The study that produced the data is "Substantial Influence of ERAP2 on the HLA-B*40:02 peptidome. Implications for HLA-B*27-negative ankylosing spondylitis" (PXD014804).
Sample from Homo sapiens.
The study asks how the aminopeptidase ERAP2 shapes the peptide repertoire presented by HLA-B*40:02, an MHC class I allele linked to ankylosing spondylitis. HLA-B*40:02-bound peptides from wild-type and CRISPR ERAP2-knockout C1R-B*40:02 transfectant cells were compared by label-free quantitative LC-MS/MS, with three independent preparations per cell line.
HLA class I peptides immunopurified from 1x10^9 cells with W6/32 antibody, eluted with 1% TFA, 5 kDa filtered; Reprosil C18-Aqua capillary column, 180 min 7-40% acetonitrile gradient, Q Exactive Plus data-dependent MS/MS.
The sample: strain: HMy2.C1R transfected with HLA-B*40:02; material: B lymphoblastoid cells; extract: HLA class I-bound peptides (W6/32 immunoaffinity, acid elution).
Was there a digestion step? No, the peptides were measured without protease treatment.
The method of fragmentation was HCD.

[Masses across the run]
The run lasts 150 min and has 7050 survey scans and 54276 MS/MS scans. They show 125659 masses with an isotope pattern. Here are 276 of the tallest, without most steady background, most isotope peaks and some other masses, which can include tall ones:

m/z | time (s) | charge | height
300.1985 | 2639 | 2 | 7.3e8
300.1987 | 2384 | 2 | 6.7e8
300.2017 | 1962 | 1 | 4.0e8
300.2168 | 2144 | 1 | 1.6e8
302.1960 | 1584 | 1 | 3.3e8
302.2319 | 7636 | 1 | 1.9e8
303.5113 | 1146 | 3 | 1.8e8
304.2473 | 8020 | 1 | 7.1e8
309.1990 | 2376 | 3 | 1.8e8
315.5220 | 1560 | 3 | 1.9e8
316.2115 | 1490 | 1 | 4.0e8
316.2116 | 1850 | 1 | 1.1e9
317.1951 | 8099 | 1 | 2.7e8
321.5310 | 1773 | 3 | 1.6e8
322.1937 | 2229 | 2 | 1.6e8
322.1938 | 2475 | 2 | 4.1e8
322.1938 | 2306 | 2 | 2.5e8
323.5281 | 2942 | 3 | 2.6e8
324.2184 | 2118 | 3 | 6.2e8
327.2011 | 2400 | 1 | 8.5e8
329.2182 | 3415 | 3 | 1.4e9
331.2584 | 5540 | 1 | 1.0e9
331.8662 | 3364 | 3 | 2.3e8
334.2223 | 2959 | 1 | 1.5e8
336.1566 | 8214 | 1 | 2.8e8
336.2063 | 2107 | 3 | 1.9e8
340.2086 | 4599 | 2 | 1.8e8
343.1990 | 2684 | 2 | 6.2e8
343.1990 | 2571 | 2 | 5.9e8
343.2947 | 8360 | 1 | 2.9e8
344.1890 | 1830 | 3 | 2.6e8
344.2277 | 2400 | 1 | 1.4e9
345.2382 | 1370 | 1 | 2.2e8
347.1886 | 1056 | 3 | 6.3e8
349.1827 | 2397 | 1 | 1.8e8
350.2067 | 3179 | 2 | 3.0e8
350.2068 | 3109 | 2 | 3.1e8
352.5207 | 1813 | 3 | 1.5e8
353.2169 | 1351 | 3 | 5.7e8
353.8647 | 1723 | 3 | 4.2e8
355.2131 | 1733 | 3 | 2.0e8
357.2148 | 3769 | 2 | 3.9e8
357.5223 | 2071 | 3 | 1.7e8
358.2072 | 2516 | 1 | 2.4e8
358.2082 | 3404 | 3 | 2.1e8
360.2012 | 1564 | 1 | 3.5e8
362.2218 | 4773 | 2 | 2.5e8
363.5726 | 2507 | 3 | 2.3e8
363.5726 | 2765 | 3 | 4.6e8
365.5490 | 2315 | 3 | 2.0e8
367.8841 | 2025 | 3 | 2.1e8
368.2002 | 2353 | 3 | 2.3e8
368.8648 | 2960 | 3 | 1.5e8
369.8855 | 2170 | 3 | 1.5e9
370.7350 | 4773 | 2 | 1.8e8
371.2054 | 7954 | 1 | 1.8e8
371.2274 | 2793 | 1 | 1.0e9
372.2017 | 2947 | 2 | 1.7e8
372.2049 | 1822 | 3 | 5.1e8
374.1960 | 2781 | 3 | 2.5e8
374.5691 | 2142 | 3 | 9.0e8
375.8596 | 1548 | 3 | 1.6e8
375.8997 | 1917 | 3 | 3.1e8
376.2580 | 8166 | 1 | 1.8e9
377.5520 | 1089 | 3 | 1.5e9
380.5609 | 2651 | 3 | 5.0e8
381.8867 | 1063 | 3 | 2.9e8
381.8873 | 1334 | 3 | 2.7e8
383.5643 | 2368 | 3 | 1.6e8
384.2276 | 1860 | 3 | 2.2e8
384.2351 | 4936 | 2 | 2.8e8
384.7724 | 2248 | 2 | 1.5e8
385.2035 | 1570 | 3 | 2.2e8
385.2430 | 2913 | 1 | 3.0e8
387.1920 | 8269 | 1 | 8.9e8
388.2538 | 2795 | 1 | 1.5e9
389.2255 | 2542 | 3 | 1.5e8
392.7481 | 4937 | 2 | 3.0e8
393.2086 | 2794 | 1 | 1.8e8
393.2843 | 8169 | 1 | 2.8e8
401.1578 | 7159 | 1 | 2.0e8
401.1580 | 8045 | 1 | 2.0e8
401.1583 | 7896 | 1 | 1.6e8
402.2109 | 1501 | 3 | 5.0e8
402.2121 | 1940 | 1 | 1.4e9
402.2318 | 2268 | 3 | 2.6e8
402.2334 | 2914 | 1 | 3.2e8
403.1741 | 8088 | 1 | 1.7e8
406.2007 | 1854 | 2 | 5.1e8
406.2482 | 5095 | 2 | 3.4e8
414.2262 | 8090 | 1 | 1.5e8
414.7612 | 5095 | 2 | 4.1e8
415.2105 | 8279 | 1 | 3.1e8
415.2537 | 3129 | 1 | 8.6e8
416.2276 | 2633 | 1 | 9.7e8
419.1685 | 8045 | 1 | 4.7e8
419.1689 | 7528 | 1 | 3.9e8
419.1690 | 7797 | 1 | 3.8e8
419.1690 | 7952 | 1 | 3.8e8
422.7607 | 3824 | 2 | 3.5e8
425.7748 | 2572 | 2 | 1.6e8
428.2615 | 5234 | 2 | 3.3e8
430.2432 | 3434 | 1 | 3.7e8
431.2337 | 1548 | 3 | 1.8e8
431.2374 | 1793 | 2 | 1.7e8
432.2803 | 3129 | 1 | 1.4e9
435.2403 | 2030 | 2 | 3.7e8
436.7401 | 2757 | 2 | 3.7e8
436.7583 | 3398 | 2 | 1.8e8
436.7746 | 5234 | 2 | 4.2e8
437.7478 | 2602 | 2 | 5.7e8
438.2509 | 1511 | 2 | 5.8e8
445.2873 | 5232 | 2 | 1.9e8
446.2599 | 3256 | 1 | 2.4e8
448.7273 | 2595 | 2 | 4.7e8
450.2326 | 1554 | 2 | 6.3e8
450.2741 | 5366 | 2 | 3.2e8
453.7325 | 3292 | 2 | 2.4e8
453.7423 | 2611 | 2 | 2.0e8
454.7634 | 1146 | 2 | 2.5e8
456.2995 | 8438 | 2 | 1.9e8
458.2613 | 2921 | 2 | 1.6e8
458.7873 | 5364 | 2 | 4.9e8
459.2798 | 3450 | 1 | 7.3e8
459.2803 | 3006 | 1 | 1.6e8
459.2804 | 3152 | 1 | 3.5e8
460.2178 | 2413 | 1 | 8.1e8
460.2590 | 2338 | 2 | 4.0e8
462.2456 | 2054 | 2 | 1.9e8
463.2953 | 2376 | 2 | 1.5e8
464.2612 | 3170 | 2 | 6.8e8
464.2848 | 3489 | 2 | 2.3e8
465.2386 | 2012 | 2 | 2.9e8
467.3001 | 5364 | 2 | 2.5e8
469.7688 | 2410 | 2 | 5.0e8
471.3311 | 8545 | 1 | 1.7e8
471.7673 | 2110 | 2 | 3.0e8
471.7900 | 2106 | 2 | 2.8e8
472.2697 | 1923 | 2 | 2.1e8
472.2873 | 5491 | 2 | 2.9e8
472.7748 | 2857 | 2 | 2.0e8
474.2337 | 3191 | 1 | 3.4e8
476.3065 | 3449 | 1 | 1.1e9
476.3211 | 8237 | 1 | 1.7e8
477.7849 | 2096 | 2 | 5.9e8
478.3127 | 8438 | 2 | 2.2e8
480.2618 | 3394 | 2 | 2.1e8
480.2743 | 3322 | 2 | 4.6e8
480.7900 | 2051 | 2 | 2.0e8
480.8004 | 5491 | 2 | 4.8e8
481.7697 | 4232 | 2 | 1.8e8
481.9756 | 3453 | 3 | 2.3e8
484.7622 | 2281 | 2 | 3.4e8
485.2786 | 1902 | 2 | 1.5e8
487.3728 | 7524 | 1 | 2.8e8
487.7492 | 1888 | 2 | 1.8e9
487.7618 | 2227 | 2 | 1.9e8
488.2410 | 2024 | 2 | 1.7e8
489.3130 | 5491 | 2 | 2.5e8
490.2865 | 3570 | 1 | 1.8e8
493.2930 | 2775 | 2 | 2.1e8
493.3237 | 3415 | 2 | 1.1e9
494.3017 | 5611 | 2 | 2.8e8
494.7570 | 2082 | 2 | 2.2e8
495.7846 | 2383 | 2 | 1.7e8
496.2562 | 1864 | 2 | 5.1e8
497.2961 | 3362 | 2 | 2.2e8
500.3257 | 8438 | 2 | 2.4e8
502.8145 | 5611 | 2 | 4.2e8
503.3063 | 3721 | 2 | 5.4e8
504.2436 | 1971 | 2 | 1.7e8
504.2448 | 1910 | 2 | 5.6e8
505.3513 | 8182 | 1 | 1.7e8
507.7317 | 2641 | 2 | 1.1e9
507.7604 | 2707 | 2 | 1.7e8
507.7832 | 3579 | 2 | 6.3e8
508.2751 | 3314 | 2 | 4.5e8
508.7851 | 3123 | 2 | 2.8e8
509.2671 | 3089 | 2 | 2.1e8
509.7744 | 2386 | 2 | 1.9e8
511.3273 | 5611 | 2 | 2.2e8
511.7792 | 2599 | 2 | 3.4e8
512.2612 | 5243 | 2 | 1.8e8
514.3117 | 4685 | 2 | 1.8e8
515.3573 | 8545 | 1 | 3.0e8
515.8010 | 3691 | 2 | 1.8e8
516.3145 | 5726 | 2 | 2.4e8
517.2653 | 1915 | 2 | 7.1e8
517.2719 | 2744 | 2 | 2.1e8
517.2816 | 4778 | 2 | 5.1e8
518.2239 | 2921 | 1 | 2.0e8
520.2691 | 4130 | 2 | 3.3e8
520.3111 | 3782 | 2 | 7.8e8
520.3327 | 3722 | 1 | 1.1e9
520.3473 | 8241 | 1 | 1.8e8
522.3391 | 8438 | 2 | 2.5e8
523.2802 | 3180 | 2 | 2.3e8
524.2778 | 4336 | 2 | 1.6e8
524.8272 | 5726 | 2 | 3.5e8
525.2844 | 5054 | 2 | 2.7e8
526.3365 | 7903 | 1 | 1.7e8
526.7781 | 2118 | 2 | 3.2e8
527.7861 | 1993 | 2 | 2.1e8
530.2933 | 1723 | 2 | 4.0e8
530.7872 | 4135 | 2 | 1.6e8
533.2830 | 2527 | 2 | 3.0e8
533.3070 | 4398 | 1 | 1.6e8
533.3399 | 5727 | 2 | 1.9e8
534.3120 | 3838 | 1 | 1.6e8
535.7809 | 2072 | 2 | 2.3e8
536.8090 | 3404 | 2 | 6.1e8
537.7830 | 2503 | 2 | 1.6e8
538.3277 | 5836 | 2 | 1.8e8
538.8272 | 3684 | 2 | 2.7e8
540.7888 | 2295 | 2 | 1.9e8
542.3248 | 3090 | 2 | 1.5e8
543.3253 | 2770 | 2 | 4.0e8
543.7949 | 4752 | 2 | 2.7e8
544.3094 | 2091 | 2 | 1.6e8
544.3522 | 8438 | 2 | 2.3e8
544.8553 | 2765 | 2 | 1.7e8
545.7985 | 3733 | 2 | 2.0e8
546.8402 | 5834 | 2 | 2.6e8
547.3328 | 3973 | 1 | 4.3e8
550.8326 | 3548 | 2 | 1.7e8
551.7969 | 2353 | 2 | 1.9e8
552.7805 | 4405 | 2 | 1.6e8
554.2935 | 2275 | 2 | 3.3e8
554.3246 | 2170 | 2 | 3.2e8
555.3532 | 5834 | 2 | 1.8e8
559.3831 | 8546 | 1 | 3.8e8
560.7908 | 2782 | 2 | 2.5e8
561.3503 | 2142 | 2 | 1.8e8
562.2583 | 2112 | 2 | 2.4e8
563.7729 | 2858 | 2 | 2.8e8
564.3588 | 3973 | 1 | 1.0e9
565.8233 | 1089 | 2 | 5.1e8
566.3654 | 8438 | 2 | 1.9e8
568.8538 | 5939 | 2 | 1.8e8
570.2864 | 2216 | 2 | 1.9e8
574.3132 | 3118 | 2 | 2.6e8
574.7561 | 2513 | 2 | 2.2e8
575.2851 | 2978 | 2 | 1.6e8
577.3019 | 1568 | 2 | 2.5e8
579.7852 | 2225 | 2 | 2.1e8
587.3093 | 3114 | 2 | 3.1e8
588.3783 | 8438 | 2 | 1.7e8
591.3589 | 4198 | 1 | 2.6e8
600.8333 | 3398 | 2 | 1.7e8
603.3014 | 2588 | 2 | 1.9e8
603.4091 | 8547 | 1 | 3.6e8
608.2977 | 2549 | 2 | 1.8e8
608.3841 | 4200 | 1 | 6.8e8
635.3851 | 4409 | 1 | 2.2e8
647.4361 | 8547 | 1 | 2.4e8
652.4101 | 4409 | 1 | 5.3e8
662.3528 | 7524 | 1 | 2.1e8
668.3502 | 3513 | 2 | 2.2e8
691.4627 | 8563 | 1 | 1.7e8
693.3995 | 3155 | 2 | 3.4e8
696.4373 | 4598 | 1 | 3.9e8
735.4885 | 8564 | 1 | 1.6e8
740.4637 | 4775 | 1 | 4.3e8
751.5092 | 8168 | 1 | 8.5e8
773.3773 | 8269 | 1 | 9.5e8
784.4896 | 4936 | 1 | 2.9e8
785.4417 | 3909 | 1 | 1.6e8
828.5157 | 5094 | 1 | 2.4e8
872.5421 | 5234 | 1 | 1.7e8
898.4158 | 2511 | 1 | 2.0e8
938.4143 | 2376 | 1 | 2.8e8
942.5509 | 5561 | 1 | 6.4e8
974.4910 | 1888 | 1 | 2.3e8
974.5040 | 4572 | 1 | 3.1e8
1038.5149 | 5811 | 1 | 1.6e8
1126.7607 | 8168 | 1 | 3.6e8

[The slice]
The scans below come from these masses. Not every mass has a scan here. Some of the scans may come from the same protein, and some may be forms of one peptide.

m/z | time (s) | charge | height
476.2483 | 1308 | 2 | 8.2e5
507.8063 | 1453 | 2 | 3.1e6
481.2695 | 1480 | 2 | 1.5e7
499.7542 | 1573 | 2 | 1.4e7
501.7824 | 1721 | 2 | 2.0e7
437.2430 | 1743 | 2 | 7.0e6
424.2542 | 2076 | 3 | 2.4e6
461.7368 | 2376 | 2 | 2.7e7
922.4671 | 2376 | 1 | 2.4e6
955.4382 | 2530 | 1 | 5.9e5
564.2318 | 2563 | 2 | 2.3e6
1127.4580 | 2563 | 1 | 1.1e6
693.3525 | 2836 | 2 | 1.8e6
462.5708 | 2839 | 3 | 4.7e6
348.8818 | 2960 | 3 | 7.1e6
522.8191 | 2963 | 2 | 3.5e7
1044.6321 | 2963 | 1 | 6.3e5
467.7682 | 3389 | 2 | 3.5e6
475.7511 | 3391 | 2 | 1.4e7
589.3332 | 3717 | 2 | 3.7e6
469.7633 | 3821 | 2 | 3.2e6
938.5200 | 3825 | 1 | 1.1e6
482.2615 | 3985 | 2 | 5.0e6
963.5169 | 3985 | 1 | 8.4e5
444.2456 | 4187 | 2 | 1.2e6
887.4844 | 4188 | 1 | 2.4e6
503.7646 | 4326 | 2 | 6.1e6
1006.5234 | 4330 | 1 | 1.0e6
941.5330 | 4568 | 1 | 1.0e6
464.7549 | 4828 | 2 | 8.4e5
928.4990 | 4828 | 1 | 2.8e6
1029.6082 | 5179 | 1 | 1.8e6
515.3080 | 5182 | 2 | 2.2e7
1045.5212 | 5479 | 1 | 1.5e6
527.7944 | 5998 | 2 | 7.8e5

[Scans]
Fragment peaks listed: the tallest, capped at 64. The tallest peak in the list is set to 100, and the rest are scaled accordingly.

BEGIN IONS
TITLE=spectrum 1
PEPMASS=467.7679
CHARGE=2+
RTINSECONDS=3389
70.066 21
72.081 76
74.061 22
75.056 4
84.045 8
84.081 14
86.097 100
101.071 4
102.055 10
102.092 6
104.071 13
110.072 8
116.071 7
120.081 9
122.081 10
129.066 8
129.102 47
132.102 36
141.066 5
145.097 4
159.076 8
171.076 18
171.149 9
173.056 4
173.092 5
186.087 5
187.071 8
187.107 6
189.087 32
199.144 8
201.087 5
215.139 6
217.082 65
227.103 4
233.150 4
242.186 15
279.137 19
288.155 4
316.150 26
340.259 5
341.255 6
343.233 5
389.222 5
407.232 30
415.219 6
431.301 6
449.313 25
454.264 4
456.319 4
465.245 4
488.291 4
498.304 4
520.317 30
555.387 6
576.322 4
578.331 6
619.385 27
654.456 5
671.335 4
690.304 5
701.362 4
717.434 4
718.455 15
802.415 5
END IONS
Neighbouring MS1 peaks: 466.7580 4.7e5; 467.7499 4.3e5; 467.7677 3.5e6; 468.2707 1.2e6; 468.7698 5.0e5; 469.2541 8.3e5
Suggested sequence: TDVVIKM(ox)L (secure, 99%)
Protein: Isoleucine--tRNA ligase, mitochondrial (IARS2, Q9NSE4)
Fragment ions: y1 132.102, y2 279.137, y3 407.232, y4 520.317, y5 619.385, y6 718.455, b2 217.082, b3 316.150, b4 415.219, y2-CH4SO 215.139, y3-CH4SO 343.233, y3-H2O 389.222, y4-CH4SO 456.319, y5-CH4SO 555.387, y6-CH4SO 654.456, a1 74.061, a2 189.087, a3 288.155, int. VV-CO 171.149, int. VV 199.144, int. IK 242.186, int. VIK 341.255, int. VIKM(ox) 488.291, imm V 72.081, imm K-NH3 84.081, imm L/I 86.097

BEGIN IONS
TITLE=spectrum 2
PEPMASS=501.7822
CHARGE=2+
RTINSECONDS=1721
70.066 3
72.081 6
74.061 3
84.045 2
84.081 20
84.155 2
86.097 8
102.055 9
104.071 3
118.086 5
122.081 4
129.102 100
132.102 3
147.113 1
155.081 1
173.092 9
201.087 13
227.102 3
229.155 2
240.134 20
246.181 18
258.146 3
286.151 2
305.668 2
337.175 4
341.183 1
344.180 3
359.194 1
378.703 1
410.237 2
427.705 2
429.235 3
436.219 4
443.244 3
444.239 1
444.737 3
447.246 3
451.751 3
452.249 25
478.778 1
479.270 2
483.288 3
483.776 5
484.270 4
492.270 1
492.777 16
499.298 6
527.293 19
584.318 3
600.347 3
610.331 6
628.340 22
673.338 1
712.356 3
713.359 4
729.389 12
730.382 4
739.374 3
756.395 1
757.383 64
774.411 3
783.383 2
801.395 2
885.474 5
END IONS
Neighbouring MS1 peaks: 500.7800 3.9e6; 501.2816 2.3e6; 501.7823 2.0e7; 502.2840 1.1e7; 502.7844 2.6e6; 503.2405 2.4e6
Suggested sequence: REAGITEKV (secure, 99%)
Protein: Triosephosphate isomerase (TPI1, P60174)
Fragment ions: y1 118.086, y2 246.181, b2 286.151, b5 527.293, b6 628.340, b7 757.383, b8 885.474, b8++ 443.244, y2-NH3 229.155, b6-H2O 610.331, b6-H2O++ 305.668, b7-H2O 739.374, a5 499.298, a6 600.347, a7 729.389, precursor-H2O++ 492.777, int. TEK-H2O 341.183, int. ITE 344.180, int. TEK 359.194, imm V 72.081, imm T 74.061, imm E-H2O 84.045, imm K-NH3 84.081, imm L/I 86.097, imm E 102.055

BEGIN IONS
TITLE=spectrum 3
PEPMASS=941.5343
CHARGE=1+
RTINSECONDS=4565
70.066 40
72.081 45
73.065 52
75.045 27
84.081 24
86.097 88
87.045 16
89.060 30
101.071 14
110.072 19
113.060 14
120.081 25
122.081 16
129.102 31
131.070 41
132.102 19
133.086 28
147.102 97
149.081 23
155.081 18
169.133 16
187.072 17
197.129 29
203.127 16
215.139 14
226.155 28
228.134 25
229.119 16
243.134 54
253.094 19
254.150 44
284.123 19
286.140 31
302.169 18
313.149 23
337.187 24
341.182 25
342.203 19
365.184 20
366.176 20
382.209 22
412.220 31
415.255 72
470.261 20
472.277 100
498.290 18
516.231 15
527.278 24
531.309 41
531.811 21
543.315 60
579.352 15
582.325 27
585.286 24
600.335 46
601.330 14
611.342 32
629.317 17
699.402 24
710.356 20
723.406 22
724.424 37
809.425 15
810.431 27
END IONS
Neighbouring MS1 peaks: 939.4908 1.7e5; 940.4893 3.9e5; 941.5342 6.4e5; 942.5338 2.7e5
Suggested sequence: LEVQGPVSL (secure, 99%)
Protein: Laminin subunit alpha-3 (LAMA3, Q16787)
Fragment ions: y1 132.102, y4 415.255, y5 472.277, y6 600.335, y7 699.402, b2 243.134, b3 342.203, b4 470.261, b5 527.278, b7 723.406, b8 810.431, y6-H2O 582.325, a2 215.139, int. GPV 254.150, int. GPVS 341.182, int. VQGP 382.209, imm P 70.066, imm V 72.081, imm L/I 86.097, imm Q 101.071

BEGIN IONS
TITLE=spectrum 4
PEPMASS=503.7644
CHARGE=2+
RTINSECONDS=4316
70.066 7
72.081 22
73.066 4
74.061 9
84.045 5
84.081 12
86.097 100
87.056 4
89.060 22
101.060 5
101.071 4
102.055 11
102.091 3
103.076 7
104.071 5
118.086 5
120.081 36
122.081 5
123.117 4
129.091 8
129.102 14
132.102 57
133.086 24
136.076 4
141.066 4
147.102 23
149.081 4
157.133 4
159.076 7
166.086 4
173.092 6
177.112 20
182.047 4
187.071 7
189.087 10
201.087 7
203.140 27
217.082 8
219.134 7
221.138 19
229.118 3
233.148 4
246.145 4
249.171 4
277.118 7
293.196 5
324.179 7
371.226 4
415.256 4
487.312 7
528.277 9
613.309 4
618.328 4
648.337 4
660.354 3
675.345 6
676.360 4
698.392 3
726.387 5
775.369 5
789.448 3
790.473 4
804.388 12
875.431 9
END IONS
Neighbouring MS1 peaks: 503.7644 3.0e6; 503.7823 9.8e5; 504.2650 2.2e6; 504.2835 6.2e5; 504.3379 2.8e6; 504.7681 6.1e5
Suggested sequence: GEKNVFEAL (secure, 99%)
Protein: Lanosterol 14-alpha demethylase (CYP51A1, Q16850)
Fragment ions: y1 132.102, y2 203.140, b2 187.071, b5 528.277, b6 675.345, b7 804.388, b8 875.431, a2 159.076, int. EA-CO 173.092, int. EA 201.087, int. FE 277.118, imm V 72.081, imm E-H2O 84.045, imm K-NH3 84.081, imm L/I 86.097, imm N 87.056, imm E 102.055, imm F 120.081

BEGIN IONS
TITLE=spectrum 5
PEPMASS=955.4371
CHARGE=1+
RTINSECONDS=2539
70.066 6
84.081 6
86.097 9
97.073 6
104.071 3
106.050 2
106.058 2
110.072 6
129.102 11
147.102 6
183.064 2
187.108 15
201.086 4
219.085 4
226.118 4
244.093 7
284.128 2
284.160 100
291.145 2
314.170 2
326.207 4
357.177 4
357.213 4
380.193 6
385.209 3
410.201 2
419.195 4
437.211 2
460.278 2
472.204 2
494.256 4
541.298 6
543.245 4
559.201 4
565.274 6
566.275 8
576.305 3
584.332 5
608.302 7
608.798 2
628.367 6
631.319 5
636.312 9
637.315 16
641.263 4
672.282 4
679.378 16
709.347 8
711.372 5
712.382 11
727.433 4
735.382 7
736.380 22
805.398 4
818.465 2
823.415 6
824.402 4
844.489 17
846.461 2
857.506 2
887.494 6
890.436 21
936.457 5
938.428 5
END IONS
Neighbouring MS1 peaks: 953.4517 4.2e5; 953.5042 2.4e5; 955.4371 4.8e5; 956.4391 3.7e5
Suggested sequence: NEIDAEPPA (secure, 98%)
Protein: Ribosome biogenesis protein BRX1 homolog (BRIX1, Q8TDN6)
Fragment ions: y2 187.108, y3 284.160, b2 244.093, b3 357.177, b4 472.204, b5 543.245, b6 672.282, imm P 70.066, imm L/I 86.097

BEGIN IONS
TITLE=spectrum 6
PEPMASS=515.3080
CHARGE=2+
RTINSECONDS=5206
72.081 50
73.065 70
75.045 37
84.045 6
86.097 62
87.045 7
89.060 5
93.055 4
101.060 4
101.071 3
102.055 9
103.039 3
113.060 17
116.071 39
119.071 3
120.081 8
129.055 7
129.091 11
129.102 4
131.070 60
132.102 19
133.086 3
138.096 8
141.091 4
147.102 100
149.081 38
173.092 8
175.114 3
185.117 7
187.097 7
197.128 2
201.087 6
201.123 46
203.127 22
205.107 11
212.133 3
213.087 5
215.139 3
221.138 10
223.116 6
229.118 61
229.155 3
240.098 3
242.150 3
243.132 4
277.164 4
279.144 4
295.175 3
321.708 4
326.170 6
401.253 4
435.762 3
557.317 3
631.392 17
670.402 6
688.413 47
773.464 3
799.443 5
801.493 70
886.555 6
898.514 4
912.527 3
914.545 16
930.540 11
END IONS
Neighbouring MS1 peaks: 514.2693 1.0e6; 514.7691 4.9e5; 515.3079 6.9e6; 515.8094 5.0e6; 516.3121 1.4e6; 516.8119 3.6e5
Suggested sequence: VEIGPRFVL (secure, 99%)
Protein: Ribosome biogenesis protein BRX1 homolog (BRIX1, Q8TDN6)
Fragment ions: y1 132.102, y5 631.392, y6 688.413, y7 801.493, y7++ 401.253, y8 930.540, b2 229.118, b7 799.443, b8 898.514, y8-H2O 912.527, a2 201.123, int. EI-CO 215.139, int. EI 243.132, imm V 72.081, imm E-H2O 84.045, imm L/I 86.097, imm E 102.055, imm F 120.081

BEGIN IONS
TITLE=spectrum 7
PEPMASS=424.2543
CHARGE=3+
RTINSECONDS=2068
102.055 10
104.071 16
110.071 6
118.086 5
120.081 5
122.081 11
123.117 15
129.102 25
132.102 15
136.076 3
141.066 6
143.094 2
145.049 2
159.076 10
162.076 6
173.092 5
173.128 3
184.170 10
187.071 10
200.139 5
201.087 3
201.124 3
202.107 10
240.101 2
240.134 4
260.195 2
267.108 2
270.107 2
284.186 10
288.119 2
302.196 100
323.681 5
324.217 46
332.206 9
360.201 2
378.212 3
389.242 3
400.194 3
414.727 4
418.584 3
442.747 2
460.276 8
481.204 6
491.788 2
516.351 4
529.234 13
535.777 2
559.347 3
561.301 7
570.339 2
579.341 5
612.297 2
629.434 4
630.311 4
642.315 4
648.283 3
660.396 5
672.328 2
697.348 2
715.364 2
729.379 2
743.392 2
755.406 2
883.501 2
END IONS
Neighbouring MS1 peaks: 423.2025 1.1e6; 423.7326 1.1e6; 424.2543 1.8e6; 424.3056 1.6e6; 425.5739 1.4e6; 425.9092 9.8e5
Suggested sequence: RENEIIKQKL (probable, 90%)
Protein: Chromosome-associated kinesin KIF4A (KIF4A, O95239)
Fragment ions: y1 132.102, y2 260.195, y4 516.351, y5 629.434, b3 400.194, b4 529.234, b5 642.315, b6 755.406, b7 883.501, imm E 102.055

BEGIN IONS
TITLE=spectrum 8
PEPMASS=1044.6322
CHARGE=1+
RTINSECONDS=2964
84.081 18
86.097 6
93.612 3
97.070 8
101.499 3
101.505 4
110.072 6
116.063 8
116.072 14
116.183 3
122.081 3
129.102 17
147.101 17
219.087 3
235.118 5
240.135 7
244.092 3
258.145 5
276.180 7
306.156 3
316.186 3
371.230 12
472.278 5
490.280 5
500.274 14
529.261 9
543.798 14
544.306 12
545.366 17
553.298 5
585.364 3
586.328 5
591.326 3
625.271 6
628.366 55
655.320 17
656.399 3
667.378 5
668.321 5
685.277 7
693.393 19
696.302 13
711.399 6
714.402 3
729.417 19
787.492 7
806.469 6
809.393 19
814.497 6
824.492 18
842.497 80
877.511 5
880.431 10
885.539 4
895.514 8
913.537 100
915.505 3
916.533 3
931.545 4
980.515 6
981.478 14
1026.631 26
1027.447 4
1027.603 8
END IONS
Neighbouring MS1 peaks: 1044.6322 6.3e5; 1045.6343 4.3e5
Suggested sequence: KELEKTLAL (secure, 99%)
Protein: LYR motif-containing protein 2 (LYRM2, Q9NU23)
Fragment ions: y5 545.366, y7 787.492, y8 916.533, b2 258.145, b3 371.230, b4 500.274, b5 628.366, b6 729.417, b7 842.497, b8 913.537, y6-H2O 656.399, b6-H2O 711.399, b7-H2O 824.492, a4 472.278, a8 885.539, precursor-NH3 1027.603, imm K-NH3 84.081, imm L/I 86.097

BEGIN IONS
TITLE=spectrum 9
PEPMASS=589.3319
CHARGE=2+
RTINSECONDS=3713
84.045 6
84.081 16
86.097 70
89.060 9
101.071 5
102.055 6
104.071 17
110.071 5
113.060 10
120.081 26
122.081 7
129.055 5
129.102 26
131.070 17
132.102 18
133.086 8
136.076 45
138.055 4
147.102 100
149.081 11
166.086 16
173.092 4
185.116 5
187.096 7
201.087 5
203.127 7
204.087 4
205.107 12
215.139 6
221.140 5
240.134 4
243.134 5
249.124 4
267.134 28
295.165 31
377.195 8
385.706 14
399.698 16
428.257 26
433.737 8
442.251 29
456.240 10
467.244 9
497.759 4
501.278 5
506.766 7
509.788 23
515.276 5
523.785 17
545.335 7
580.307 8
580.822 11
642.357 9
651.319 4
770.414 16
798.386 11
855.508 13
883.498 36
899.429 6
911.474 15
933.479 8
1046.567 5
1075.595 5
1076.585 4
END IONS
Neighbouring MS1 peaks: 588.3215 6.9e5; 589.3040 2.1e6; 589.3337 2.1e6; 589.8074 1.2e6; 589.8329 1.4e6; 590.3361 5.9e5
Suggested sequence: KERLDQIYL (probable, 95%)
Protein: E1A-binding protein p400 (EP400, Q96L91)
Fragment ions: y1 132.102, y2 295.165, b5 642.357, b6 770.414, b6++ 385.706, b7 883.498, b7++ 442.251, b8 1046.567, b8++ 523.785, b2-H2O 240.134, b6-NH3++ 377.195, b7-NH3++ 433.737, b8-NH3++ 515.276, a7 855.508, precursor-NH3++ 580.822, imm E-H2O 84.045, imm K-NH3 84.081, imm L/I 86.097, imm Q 101.071, imm E 102.055, imm Y 136.076

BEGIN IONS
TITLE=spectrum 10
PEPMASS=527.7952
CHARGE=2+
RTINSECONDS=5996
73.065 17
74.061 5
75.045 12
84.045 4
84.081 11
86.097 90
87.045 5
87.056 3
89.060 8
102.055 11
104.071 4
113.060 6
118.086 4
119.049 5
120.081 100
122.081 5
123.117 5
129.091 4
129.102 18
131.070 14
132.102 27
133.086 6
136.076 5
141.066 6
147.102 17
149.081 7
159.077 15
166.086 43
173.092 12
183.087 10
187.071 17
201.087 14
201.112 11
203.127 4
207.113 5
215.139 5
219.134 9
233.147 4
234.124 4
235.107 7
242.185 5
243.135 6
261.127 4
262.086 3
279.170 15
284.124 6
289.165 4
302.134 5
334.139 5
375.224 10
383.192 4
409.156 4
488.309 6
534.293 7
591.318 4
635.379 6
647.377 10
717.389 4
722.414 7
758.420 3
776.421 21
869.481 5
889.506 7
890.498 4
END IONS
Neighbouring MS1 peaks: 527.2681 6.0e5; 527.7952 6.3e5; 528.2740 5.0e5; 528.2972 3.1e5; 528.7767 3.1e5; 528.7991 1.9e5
Suggested sequence: KEYLIELF (secure, 98%)
Protein: E1A-binding protein p400 (EP400, Q96L91) (or a close relative)
Fragment ions: y1 166.086, y2 279.170, b4 534.293, b5 647.377, b6 776.421, b7 889.506, int. IE-CO 215.139, int. IE 243.135, imm E-H2O 84.045, imm K-NH3 84.081, imm L/I 86.097, imm E 102.055, imm F 120.081, imm Y 136.076
Likely co-fragmented peptide: GEFSFLKDL/2 at m/z 528.27, with y1 132.102, b2 187.071, b3 334.139, y3 375.224, y4 488.309, y5 635.379, y7 869.481

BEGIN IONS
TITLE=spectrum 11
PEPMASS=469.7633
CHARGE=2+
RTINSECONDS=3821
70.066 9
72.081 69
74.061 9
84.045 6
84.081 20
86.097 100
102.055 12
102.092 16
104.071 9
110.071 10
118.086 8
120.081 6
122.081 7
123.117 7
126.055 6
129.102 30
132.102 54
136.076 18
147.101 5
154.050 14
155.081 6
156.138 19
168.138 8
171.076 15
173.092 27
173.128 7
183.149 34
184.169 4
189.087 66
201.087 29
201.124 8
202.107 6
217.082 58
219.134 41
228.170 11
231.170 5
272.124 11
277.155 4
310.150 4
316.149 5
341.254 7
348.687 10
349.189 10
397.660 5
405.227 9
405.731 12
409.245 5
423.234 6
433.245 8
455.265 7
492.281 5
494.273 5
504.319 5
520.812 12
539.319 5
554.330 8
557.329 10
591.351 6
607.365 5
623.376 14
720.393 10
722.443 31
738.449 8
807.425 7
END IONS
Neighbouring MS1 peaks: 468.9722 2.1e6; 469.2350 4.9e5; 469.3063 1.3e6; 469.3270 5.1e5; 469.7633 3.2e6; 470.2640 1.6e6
Suggested sequence: SEVKIYSL (secure, 98%)
Protein: Lysine-specific demethylase 3A (KDM3A, Q9Y4C1)
Fragment ions: y1 132.102, y2 219.134, y5 623.376, y6 722.443, b2 217.082, b3 316.149, b5 557.329, b6 720.393, b7 807.425, y2-H2O 201.124, b5-H2O 539.319, a2 189.087, int. VK 228.170, int. IY 277.155, int. VKI 341.254, int. KIYS 492.281, int. VKIY 504.319, imm V 72.081, imm E-H2O 84.045, imm K-NH3 84.081, imm L/I 86.097, imm E 102.055, imm Y 136.076

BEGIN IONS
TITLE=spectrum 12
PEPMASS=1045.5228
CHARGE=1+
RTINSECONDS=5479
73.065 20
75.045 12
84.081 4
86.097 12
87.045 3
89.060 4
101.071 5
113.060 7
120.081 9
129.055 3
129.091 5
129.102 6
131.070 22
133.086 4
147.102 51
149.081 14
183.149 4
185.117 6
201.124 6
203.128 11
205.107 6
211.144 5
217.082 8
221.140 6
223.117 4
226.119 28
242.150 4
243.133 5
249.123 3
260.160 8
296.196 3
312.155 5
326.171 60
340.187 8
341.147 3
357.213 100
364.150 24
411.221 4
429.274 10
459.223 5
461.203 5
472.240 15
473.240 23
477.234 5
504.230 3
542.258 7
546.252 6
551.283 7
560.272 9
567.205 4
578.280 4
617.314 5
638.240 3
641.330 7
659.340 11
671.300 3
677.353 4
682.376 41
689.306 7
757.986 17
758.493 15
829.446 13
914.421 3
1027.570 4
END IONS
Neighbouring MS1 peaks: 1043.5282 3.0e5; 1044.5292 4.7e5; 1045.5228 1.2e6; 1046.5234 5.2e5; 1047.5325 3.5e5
Suggested sequence: SEFPLDPQL (secure, 99%)
Protein: Putative pre-mRNA-splicing factor ATP-dependent RNA helicase DHX32 (DHX32, Q7L7V1)
Fragment ions: y2 260.160, y3 357.213, y4 472.240, y6 682.376, y7 829.446, b2 217.082, b3 364.150, b4 461.203, b8 914.421, y2-H2O 242.150, b6-H2O 671.300, int. PLD 326.171, int. DPQ 341.147, int. FPLD 473.240, int. PLDPQ 551.283, imm L/I 86.097, imm Q 101.071, imm F 120.081

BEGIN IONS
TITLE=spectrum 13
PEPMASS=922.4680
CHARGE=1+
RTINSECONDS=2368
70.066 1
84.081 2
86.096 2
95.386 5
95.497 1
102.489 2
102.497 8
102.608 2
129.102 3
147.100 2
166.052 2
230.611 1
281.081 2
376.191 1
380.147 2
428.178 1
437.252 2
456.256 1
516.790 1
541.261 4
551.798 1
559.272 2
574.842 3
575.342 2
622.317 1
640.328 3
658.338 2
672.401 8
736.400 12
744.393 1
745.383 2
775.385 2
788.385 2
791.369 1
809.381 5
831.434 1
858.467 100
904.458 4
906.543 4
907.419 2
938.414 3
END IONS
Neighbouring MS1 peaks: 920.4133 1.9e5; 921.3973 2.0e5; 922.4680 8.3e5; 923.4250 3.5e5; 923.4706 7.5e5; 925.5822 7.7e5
Suggested sequence: GELRTSM(ox)L (probable, 90%)
Protein: Vacuolar protein sorting-associated protein 35 (VPS35, Q96QK1)
Fragment ions: y6 736.400, b4 456.256, b7 791.369, y6-CH4SO 672.401, precursor-CH4SO 858.467, precursor-H2O 904.458, imm L/I 86.096

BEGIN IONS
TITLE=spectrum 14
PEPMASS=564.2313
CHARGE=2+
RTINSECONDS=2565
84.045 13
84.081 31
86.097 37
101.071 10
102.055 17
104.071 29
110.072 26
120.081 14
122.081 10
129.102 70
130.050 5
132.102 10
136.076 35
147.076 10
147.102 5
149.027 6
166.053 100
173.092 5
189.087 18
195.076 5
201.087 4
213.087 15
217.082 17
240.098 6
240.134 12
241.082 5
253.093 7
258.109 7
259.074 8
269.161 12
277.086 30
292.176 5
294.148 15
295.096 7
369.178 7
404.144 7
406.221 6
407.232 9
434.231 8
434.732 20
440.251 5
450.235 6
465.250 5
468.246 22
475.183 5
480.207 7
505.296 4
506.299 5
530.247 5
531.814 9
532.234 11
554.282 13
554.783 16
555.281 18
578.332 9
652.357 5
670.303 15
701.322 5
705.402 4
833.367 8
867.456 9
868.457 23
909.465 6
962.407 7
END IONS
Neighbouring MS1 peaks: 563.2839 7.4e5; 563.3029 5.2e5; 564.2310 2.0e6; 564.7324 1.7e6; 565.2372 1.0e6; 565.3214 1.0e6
Suggested sequence: (pyro)-QEKVSDYEM(ox) (secure, 99%)
Protein: Proliferating cell nuclear antigen (PCNA, P12004)
Fragment ions: y1 166.053, y2 295.096, b2 241.082, b3 369.178, b4 468.246, b5 555.281, b6 670.303, b7 833.367, b8 962.407, y2-H2O 277.086, b4-H2O 450.235, a1 84.045, a2 213.087, a4 440.251, precursor-CH4SO++ 532.234, imm K-NH3 84.081, imm Q 101.071, imm E 102.055, imm Y 136.076

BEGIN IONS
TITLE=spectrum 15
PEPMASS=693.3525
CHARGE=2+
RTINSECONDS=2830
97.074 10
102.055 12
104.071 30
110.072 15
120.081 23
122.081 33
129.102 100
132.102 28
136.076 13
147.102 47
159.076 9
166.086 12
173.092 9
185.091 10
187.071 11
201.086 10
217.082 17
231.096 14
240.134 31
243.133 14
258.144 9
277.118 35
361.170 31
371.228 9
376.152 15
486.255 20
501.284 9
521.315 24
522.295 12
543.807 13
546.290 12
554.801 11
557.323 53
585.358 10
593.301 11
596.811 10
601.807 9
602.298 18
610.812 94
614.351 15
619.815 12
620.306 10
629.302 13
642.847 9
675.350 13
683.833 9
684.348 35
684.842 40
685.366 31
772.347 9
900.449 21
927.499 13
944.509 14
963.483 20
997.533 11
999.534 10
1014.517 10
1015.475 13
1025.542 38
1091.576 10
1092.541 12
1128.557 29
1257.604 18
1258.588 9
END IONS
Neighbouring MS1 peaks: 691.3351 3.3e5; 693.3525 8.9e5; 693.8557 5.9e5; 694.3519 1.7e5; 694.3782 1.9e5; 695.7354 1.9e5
Suggested sequence: KEIDKKSDFEF (secure, 99%)
Protein: Chromosome-associated kinesin KIF4A (KIF4A, O95239) (or a close relative)
Fragment ions: y1 166.086, y6 772.347, y7 900.449, y8 1015.475, y9 1128.557, y10 1257.604, y10++ 629.302, b2 258.144, b3 371.228, b4 486.255, b5 614.351, b8 944.509, b9 1091.576, b9++ 546.290, b10++ 610.812, y2-H2O 277.118, y10-H2O++ 620.306, b2-H2O 240.134, b10-H2O++ 601.807, b10-NH3++ 602.298, precursor-H2O++ 684.348, precursor-NH3++ 684.842, imm E 102.055, imm F 120.081

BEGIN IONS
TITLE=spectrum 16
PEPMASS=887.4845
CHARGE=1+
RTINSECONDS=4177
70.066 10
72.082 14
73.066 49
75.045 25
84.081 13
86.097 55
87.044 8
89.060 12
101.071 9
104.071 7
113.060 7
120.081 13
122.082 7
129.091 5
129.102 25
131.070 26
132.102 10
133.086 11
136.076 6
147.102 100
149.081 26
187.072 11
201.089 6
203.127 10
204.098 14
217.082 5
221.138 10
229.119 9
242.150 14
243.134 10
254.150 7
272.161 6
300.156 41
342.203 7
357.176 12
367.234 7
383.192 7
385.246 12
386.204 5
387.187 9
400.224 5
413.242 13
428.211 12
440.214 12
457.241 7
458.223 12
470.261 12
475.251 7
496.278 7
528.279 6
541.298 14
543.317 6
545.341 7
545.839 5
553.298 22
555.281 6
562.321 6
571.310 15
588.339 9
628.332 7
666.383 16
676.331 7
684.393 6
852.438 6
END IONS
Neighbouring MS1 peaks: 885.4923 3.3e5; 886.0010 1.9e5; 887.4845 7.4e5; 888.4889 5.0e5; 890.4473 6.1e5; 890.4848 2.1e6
Suggested sequence: GELIGTLNA (secure, 99%)
Protein: Triosephosphate isomerase (TPI1, P60174)
Fragment ions: y2 204.098, y5 475.251, y6 588.339, b2 187.072, b3 300.156, b4 413.242, b5 470.261, b6 571.310, b7 684.393, y4-H2O 400.224, y5-H2O 457.241, y5-NH3 458.223, b6-H2O 553.298, b7-H2O 666.383, a3 272.161, a4 385.246, a6 543.317, int. GTLN 386.204, imm L/I 86.097

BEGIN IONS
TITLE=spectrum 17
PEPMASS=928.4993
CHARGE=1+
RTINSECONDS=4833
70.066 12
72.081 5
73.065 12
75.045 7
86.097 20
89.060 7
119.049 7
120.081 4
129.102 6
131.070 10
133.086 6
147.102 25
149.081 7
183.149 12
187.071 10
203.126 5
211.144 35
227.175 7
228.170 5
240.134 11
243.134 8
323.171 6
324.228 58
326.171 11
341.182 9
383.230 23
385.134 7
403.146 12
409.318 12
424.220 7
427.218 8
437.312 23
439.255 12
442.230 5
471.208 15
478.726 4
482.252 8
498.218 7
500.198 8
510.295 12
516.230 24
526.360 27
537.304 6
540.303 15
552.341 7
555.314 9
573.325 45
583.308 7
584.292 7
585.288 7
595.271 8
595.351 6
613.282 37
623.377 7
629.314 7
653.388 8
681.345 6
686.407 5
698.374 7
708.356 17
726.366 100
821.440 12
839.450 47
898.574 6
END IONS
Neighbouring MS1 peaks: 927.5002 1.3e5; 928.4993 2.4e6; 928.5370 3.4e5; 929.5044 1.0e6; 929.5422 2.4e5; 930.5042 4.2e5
Suggested sequence: GETDPLLIA (secure, 98%)
Protein: DNA-directed RNA polymerases I, II, and III subunit RPABC2 (POLR2F, P61218)
Fragment ions: y5 526.360, b2 187.071, b4 403.146, b5 500.198, b6 613.282, b7 726.366, b8 839.450, y6-H2O 623.377, b4-H2O 385.134, b6-H2O 595.271, b7-H2O 708.356, b8-H2O 821.440, a6 585.288, a7 698.374, int. PLL 324.228, int. DPL 326.171, int. TDPL 427.218, int. PLLI 437.312, int. DPLL 439.255, imm P 70.066, imm L/I 86.097

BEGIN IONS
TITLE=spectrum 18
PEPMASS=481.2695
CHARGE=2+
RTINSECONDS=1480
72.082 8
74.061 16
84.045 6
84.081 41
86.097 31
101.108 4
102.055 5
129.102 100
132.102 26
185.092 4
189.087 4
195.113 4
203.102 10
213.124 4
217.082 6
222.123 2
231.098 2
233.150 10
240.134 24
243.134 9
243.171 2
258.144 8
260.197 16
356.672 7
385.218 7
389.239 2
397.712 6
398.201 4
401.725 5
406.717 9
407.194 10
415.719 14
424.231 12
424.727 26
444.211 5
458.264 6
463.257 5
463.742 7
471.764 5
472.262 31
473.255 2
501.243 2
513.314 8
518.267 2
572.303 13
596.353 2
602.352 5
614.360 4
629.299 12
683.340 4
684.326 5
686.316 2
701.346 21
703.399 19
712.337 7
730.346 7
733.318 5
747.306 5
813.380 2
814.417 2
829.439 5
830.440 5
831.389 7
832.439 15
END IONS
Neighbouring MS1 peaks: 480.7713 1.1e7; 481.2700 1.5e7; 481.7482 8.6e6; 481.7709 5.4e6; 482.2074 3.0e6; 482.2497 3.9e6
Suggested sequence: KEISRDTL (probable, 95%)
Protein: Serine/threonine-protein kinase WNK3 (WNK3, Q9BYP7)
Fragment ions: y1 132.102, y2 233.150, b2 258.144, b4 458.264, b5 614.360, b7 830.440, b7++ 415.719, b2-H2O 240.134, b5-H2O 596.353, b7-H2O++ 406.717, a1 101.108, precursor-H2O++ 472.262, imm T 74.061, imm E-H2O 84.045, imm K-NH3 84.081, imm L/I 86.097, imm E 102.055

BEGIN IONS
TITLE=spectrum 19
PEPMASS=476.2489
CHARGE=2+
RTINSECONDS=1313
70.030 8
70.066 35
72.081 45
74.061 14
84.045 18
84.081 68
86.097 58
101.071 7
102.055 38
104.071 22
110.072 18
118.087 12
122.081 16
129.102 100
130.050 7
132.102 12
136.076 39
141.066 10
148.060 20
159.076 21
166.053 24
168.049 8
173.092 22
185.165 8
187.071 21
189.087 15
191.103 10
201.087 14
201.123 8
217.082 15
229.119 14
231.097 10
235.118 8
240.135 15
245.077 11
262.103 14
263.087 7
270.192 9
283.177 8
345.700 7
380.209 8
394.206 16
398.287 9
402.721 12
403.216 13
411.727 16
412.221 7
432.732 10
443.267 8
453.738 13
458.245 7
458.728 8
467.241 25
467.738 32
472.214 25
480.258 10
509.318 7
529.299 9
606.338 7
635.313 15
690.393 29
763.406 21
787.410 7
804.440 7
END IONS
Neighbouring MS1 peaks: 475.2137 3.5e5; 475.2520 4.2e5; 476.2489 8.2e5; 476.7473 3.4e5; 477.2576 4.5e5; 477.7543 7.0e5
Suggested sequence: no peptide assigned

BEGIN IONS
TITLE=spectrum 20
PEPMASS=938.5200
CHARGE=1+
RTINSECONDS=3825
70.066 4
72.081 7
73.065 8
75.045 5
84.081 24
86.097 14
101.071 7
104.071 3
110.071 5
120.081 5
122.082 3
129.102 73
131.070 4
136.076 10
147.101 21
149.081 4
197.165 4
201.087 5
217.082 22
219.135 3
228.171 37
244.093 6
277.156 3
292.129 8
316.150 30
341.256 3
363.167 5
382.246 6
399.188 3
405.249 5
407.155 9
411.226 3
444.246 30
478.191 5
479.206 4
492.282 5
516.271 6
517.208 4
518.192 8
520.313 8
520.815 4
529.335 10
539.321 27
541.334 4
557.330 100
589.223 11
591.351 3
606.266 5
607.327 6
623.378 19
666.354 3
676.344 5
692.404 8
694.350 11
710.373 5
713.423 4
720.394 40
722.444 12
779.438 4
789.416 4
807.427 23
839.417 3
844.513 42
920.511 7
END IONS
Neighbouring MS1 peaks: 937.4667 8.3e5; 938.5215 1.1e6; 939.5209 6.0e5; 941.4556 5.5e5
Same neutral mass as scan 11, at another charge and at about the same time. The peaks in common include that scan's b2, b3, b5, b6, b7, y2, y5 and y6.
Suggested sequence: SEVKIYSL (secure, 99%)
Protein: Lysine-specific demethylase 3A (KDM3A, Q9Y4C1)
Fragment ions: y2 219.135, y5 623.378, y6 722.444, b2 217.082, b3 316.150, b4 444.246, b5 557.330, b6 720.394, b7 807.427, b5-H2O 539.321, b7-H2O 789.416, a5 529.335, precursor-H2O 920.511, int. VK 228.171, int. IY 277.156, int. VKI 341.256, int. KIY 405.249, int. KIYS 492.282, imm V 72.081, imm K-NH3 84.081, imm L/I 86.097, imm Y 136.076

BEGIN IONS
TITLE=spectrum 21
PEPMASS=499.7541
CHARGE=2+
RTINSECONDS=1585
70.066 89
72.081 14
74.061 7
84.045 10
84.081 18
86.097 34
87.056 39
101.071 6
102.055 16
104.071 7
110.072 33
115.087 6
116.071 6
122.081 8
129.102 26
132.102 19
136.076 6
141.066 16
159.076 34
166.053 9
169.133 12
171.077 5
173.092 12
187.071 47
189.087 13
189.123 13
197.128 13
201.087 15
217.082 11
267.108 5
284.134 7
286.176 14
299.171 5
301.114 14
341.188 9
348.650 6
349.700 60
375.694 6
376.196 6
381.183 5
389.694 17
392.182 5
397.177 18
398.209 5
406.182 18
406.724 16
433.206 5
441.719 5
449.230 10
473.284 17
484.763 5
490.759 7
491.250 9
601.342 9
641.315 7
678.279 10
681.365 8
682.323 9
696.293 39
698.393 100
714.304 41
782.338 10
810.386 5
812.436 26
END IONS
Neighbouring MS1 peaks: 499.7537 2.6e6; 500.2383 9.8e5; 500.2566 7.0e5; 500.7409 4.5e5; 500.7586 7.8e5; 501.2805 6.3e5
Suggested sequence: GENPQRQGL (secure, 99%)
Protein: GTP cyclohydrolase 1 (GCH1, P30793)
Fragment ions: y1 132.102, y2 189.123, y4 473.284, y5 601.342, y6 698.393, y6++ 349.700, y7 812.436, y7++ 406.724, b2 187.071, b3 301.114, b6 682.323, b7 810.386, y3-H2O 299.171, y6-NH3 681.365, y6-NH3++ 341.188, y7-NH3++ 398.209, a2 159.076, imm P 70.066, imm E-H2O 84.045, imm L/I 86.097, imm N 87.056, imm Q 101.071, imm E 102.055

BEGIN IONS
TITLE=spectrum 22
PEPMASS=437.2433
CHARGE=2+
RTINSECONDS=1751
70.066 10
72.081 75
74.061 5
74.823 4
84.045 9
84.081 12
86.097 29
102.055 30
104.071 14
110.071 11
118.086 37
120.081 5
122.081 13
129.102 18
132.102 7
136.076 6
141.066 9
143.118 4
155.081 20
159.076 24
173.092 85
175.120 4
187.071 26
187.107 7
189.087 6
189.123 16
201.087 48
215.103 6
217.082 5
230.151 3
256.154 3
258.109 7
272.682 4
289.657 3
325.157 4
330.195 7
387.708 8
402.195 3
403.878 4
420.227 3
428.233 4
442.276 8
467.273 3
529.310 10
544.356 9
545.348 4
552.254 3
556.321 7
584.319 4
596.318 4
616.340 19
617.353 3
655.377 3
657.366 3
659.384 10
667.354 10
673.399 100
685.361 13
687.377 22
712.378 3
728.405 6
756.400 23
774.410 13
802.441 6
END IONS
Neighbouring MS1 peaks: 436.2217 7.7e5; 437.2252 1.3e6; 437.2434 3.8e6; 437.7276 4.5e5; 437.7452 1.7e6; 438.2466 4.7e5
Suggested sequence: AEGARVTAV (secure, 99%)
Protein: M-phase phosphoprotein 8 (MPHOSPH8, Q99549)
Fragment ions: y1 118.086, y2 189.123, y7 673.399, y8 802.441, b2 201.087, b3 258.109, b6 584.319, b7 685.361, b8 756.400, b7-H2O 667.354, a2 173.092, a6 556.321, a7 657.366, a8 728.405, precursor-H2O++ 428.233, int. EG-CO 159.076, int. EG 187.071, imm V 72.081, imm T 74.061, imm E-H2O 84.045, imm E 102.055

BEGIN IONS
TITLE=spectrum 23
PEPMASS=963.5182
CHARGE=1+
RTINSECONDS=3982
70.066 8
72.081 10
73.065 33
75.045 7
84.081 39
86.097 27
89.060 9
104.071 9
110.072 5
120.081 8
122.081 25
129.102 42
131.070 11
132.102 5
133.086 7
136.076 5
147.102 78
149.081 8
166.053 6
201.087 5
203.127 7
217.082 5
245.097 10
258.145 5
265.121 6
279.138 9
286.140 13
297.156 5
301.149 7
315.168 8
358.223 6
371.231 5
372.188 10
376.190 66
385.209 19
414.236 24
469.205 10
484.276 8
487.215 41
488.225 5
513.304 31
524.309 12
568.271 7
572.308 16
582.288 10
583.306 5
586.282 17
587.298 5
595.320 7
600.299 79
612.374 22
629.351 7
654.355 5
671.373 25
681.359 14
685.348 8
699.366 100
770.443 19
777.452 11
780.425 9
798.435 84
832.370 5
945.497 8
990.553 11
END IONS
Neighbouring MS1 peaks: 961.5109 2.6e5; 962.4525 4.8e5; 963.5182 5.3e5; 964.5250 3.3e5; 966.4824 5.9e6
Suggested sequence: GEKGDIVVF (secure, 99%)
Protein: Putative pre-mRNA-splicing factor ATP-dependent RNA helicase DHX32 (DHX32, Q7L7V1)
Fragment ions: y7 777.452, b3 315.168, b4 372.188, b5 487.215, b6 600.299, b7 699.366, b8 798.435, b5-H2O 469.205, b6-H2O 582.288, b7-H2O 681.359, b8-H2O 780.425, a6 572.308, a7 671.373, a8 770.443, precursor-H2O 945.497, int. GDI 286.140, int. KGD 301.149, int. GDIV 385.209, int. KGDI 414.236, imm V 72.081, imm K-NH3 84.081, imm L/I 86.097, imm F 120.081

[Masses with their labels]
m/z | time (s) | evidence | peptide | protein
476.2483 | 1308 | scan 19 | not assigned | -
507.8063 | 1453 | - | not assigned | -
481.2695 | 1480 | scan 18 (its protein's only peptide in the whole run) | KEISRDTL | WNK3 (rests on one peptide)
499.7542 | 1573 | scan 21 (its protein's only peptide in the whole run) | GENPQRQGL | GCH1 (rests on one peptide)
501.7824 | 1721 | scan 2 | REAGITEKV | TPI1
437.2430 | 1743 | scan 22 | AEGARVTAV | MPHOSPH8
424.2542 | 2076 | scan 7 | RENEIIKQKL | KIF4A
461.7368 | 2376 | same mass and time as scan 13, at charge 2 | GELRTSM(ox)L | VPS35
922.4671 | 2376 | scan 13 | GELRTSM(ox)L | VPS35
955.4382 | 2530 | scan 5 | NEIDAEPPA | BRIX1
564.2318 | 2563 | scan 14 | (pyro)-QEKVSDYEM(ox) | PCNA
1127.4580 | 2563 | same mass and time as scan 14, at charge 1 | (pyro)-QEKVSDYEM(ox) | PCNA
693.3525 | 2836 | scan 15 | KEIDKKSDFEF | KIF4A (or a close relative)
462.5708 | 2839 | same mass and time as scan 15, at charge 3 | KEIDKKSDFEF | KIF4A (or a close relative)
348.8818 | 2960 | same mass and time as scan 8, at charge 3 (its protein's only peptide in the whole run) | KELEKTLAL | LYRM2 (rests on one peptide)
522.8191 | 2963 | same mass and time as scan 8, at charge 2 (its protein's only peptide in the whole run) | KELEKTLAL | LYRM2 (rests on one peptide)
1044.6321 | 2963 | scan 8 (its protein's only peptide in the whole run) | KELEKTLAL | LYRM2 (rests on one peptide)
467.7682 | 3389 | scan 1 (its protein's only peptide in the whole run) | TDVVIKM(ox)L | IARS2 (rests on one peptide)
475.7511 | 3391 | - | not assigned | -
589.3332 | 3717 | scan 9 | KERLDQIYL | EP400
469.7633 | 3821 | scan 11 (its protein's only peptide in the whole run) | SEVKIYSL | KDM3A (rests on one peptide)
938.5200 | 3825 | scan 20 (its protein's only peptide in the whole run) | SEVKIYSL | KDM3A (rests on one peptide)
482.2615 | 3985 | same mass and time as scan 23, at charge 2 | GEKGDIVVF | DHX32
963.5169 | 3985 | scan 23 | GEKGDIVVF | DHX32
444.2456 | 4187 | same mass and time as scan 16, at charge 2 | GELIGTLNA | TPI1
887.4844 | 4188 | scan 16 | GELIGTLNA | TPI1
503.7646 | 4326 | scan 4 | GEKNVFEAL | CYP51A1
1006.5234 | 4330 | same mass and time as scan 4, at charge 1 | GEKNVFEAL | CYP51A1
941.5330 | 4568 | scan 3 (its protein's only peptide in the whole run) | LEVQGPVSL | LAMA3 (rests on one peptide)
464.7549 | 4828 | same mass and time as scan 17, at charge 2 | GETDPLLIA | POLR2F
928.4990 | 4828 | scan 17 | GETDPLLIA | POLR2F
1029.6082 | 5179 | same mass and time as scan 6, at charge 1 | VEIGPRFVL | BRIX1
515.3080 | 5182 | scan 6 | VEIGPRFVL | BRIX1
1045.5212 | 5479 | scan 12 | SEFPLDPQL | DHX32
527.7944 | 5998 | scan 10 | KEYLIELF | EP400 (or a close relative)

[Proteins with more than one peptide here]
- Scans 2 and 16: 2 peptides of Triosephosphate isomerase (TPI1, P60174). These scans cover residues 23-31 and 135-143 of its 249 residues.
- Scans 5 and 6: 2 peptides of Ribosome biogenesis protein BRX1 homolog (BRIX1, Q8TDN6). These scans cover residues 22-30 and 230-238 of its 353 residues.
- Scans 7 and 15: 2 peptides of Chromosome-associated kinesin KIF4A (KIF4A, O95239). These scans cover residues 124-134 and 985-994 of its 1232 residues. 1 of the peptides could also come from a close relative.
- Scans 9 and 10: 2 peptides of E1A-binding protein p400 (EP400, Q96L91). These scans cover residues 384-391 and 1747-1755 of its 3159 residues. 1 of the peptides could also come from a close relative.
- Scans 12 and 23: 2 peptides of Putative pre-mRNA-splicing factor ATP-dependent RNA helicase DHX32 (DHX32, Q7L7V1). These scans cover residues 270-278 and 482-490 of its 743 residues.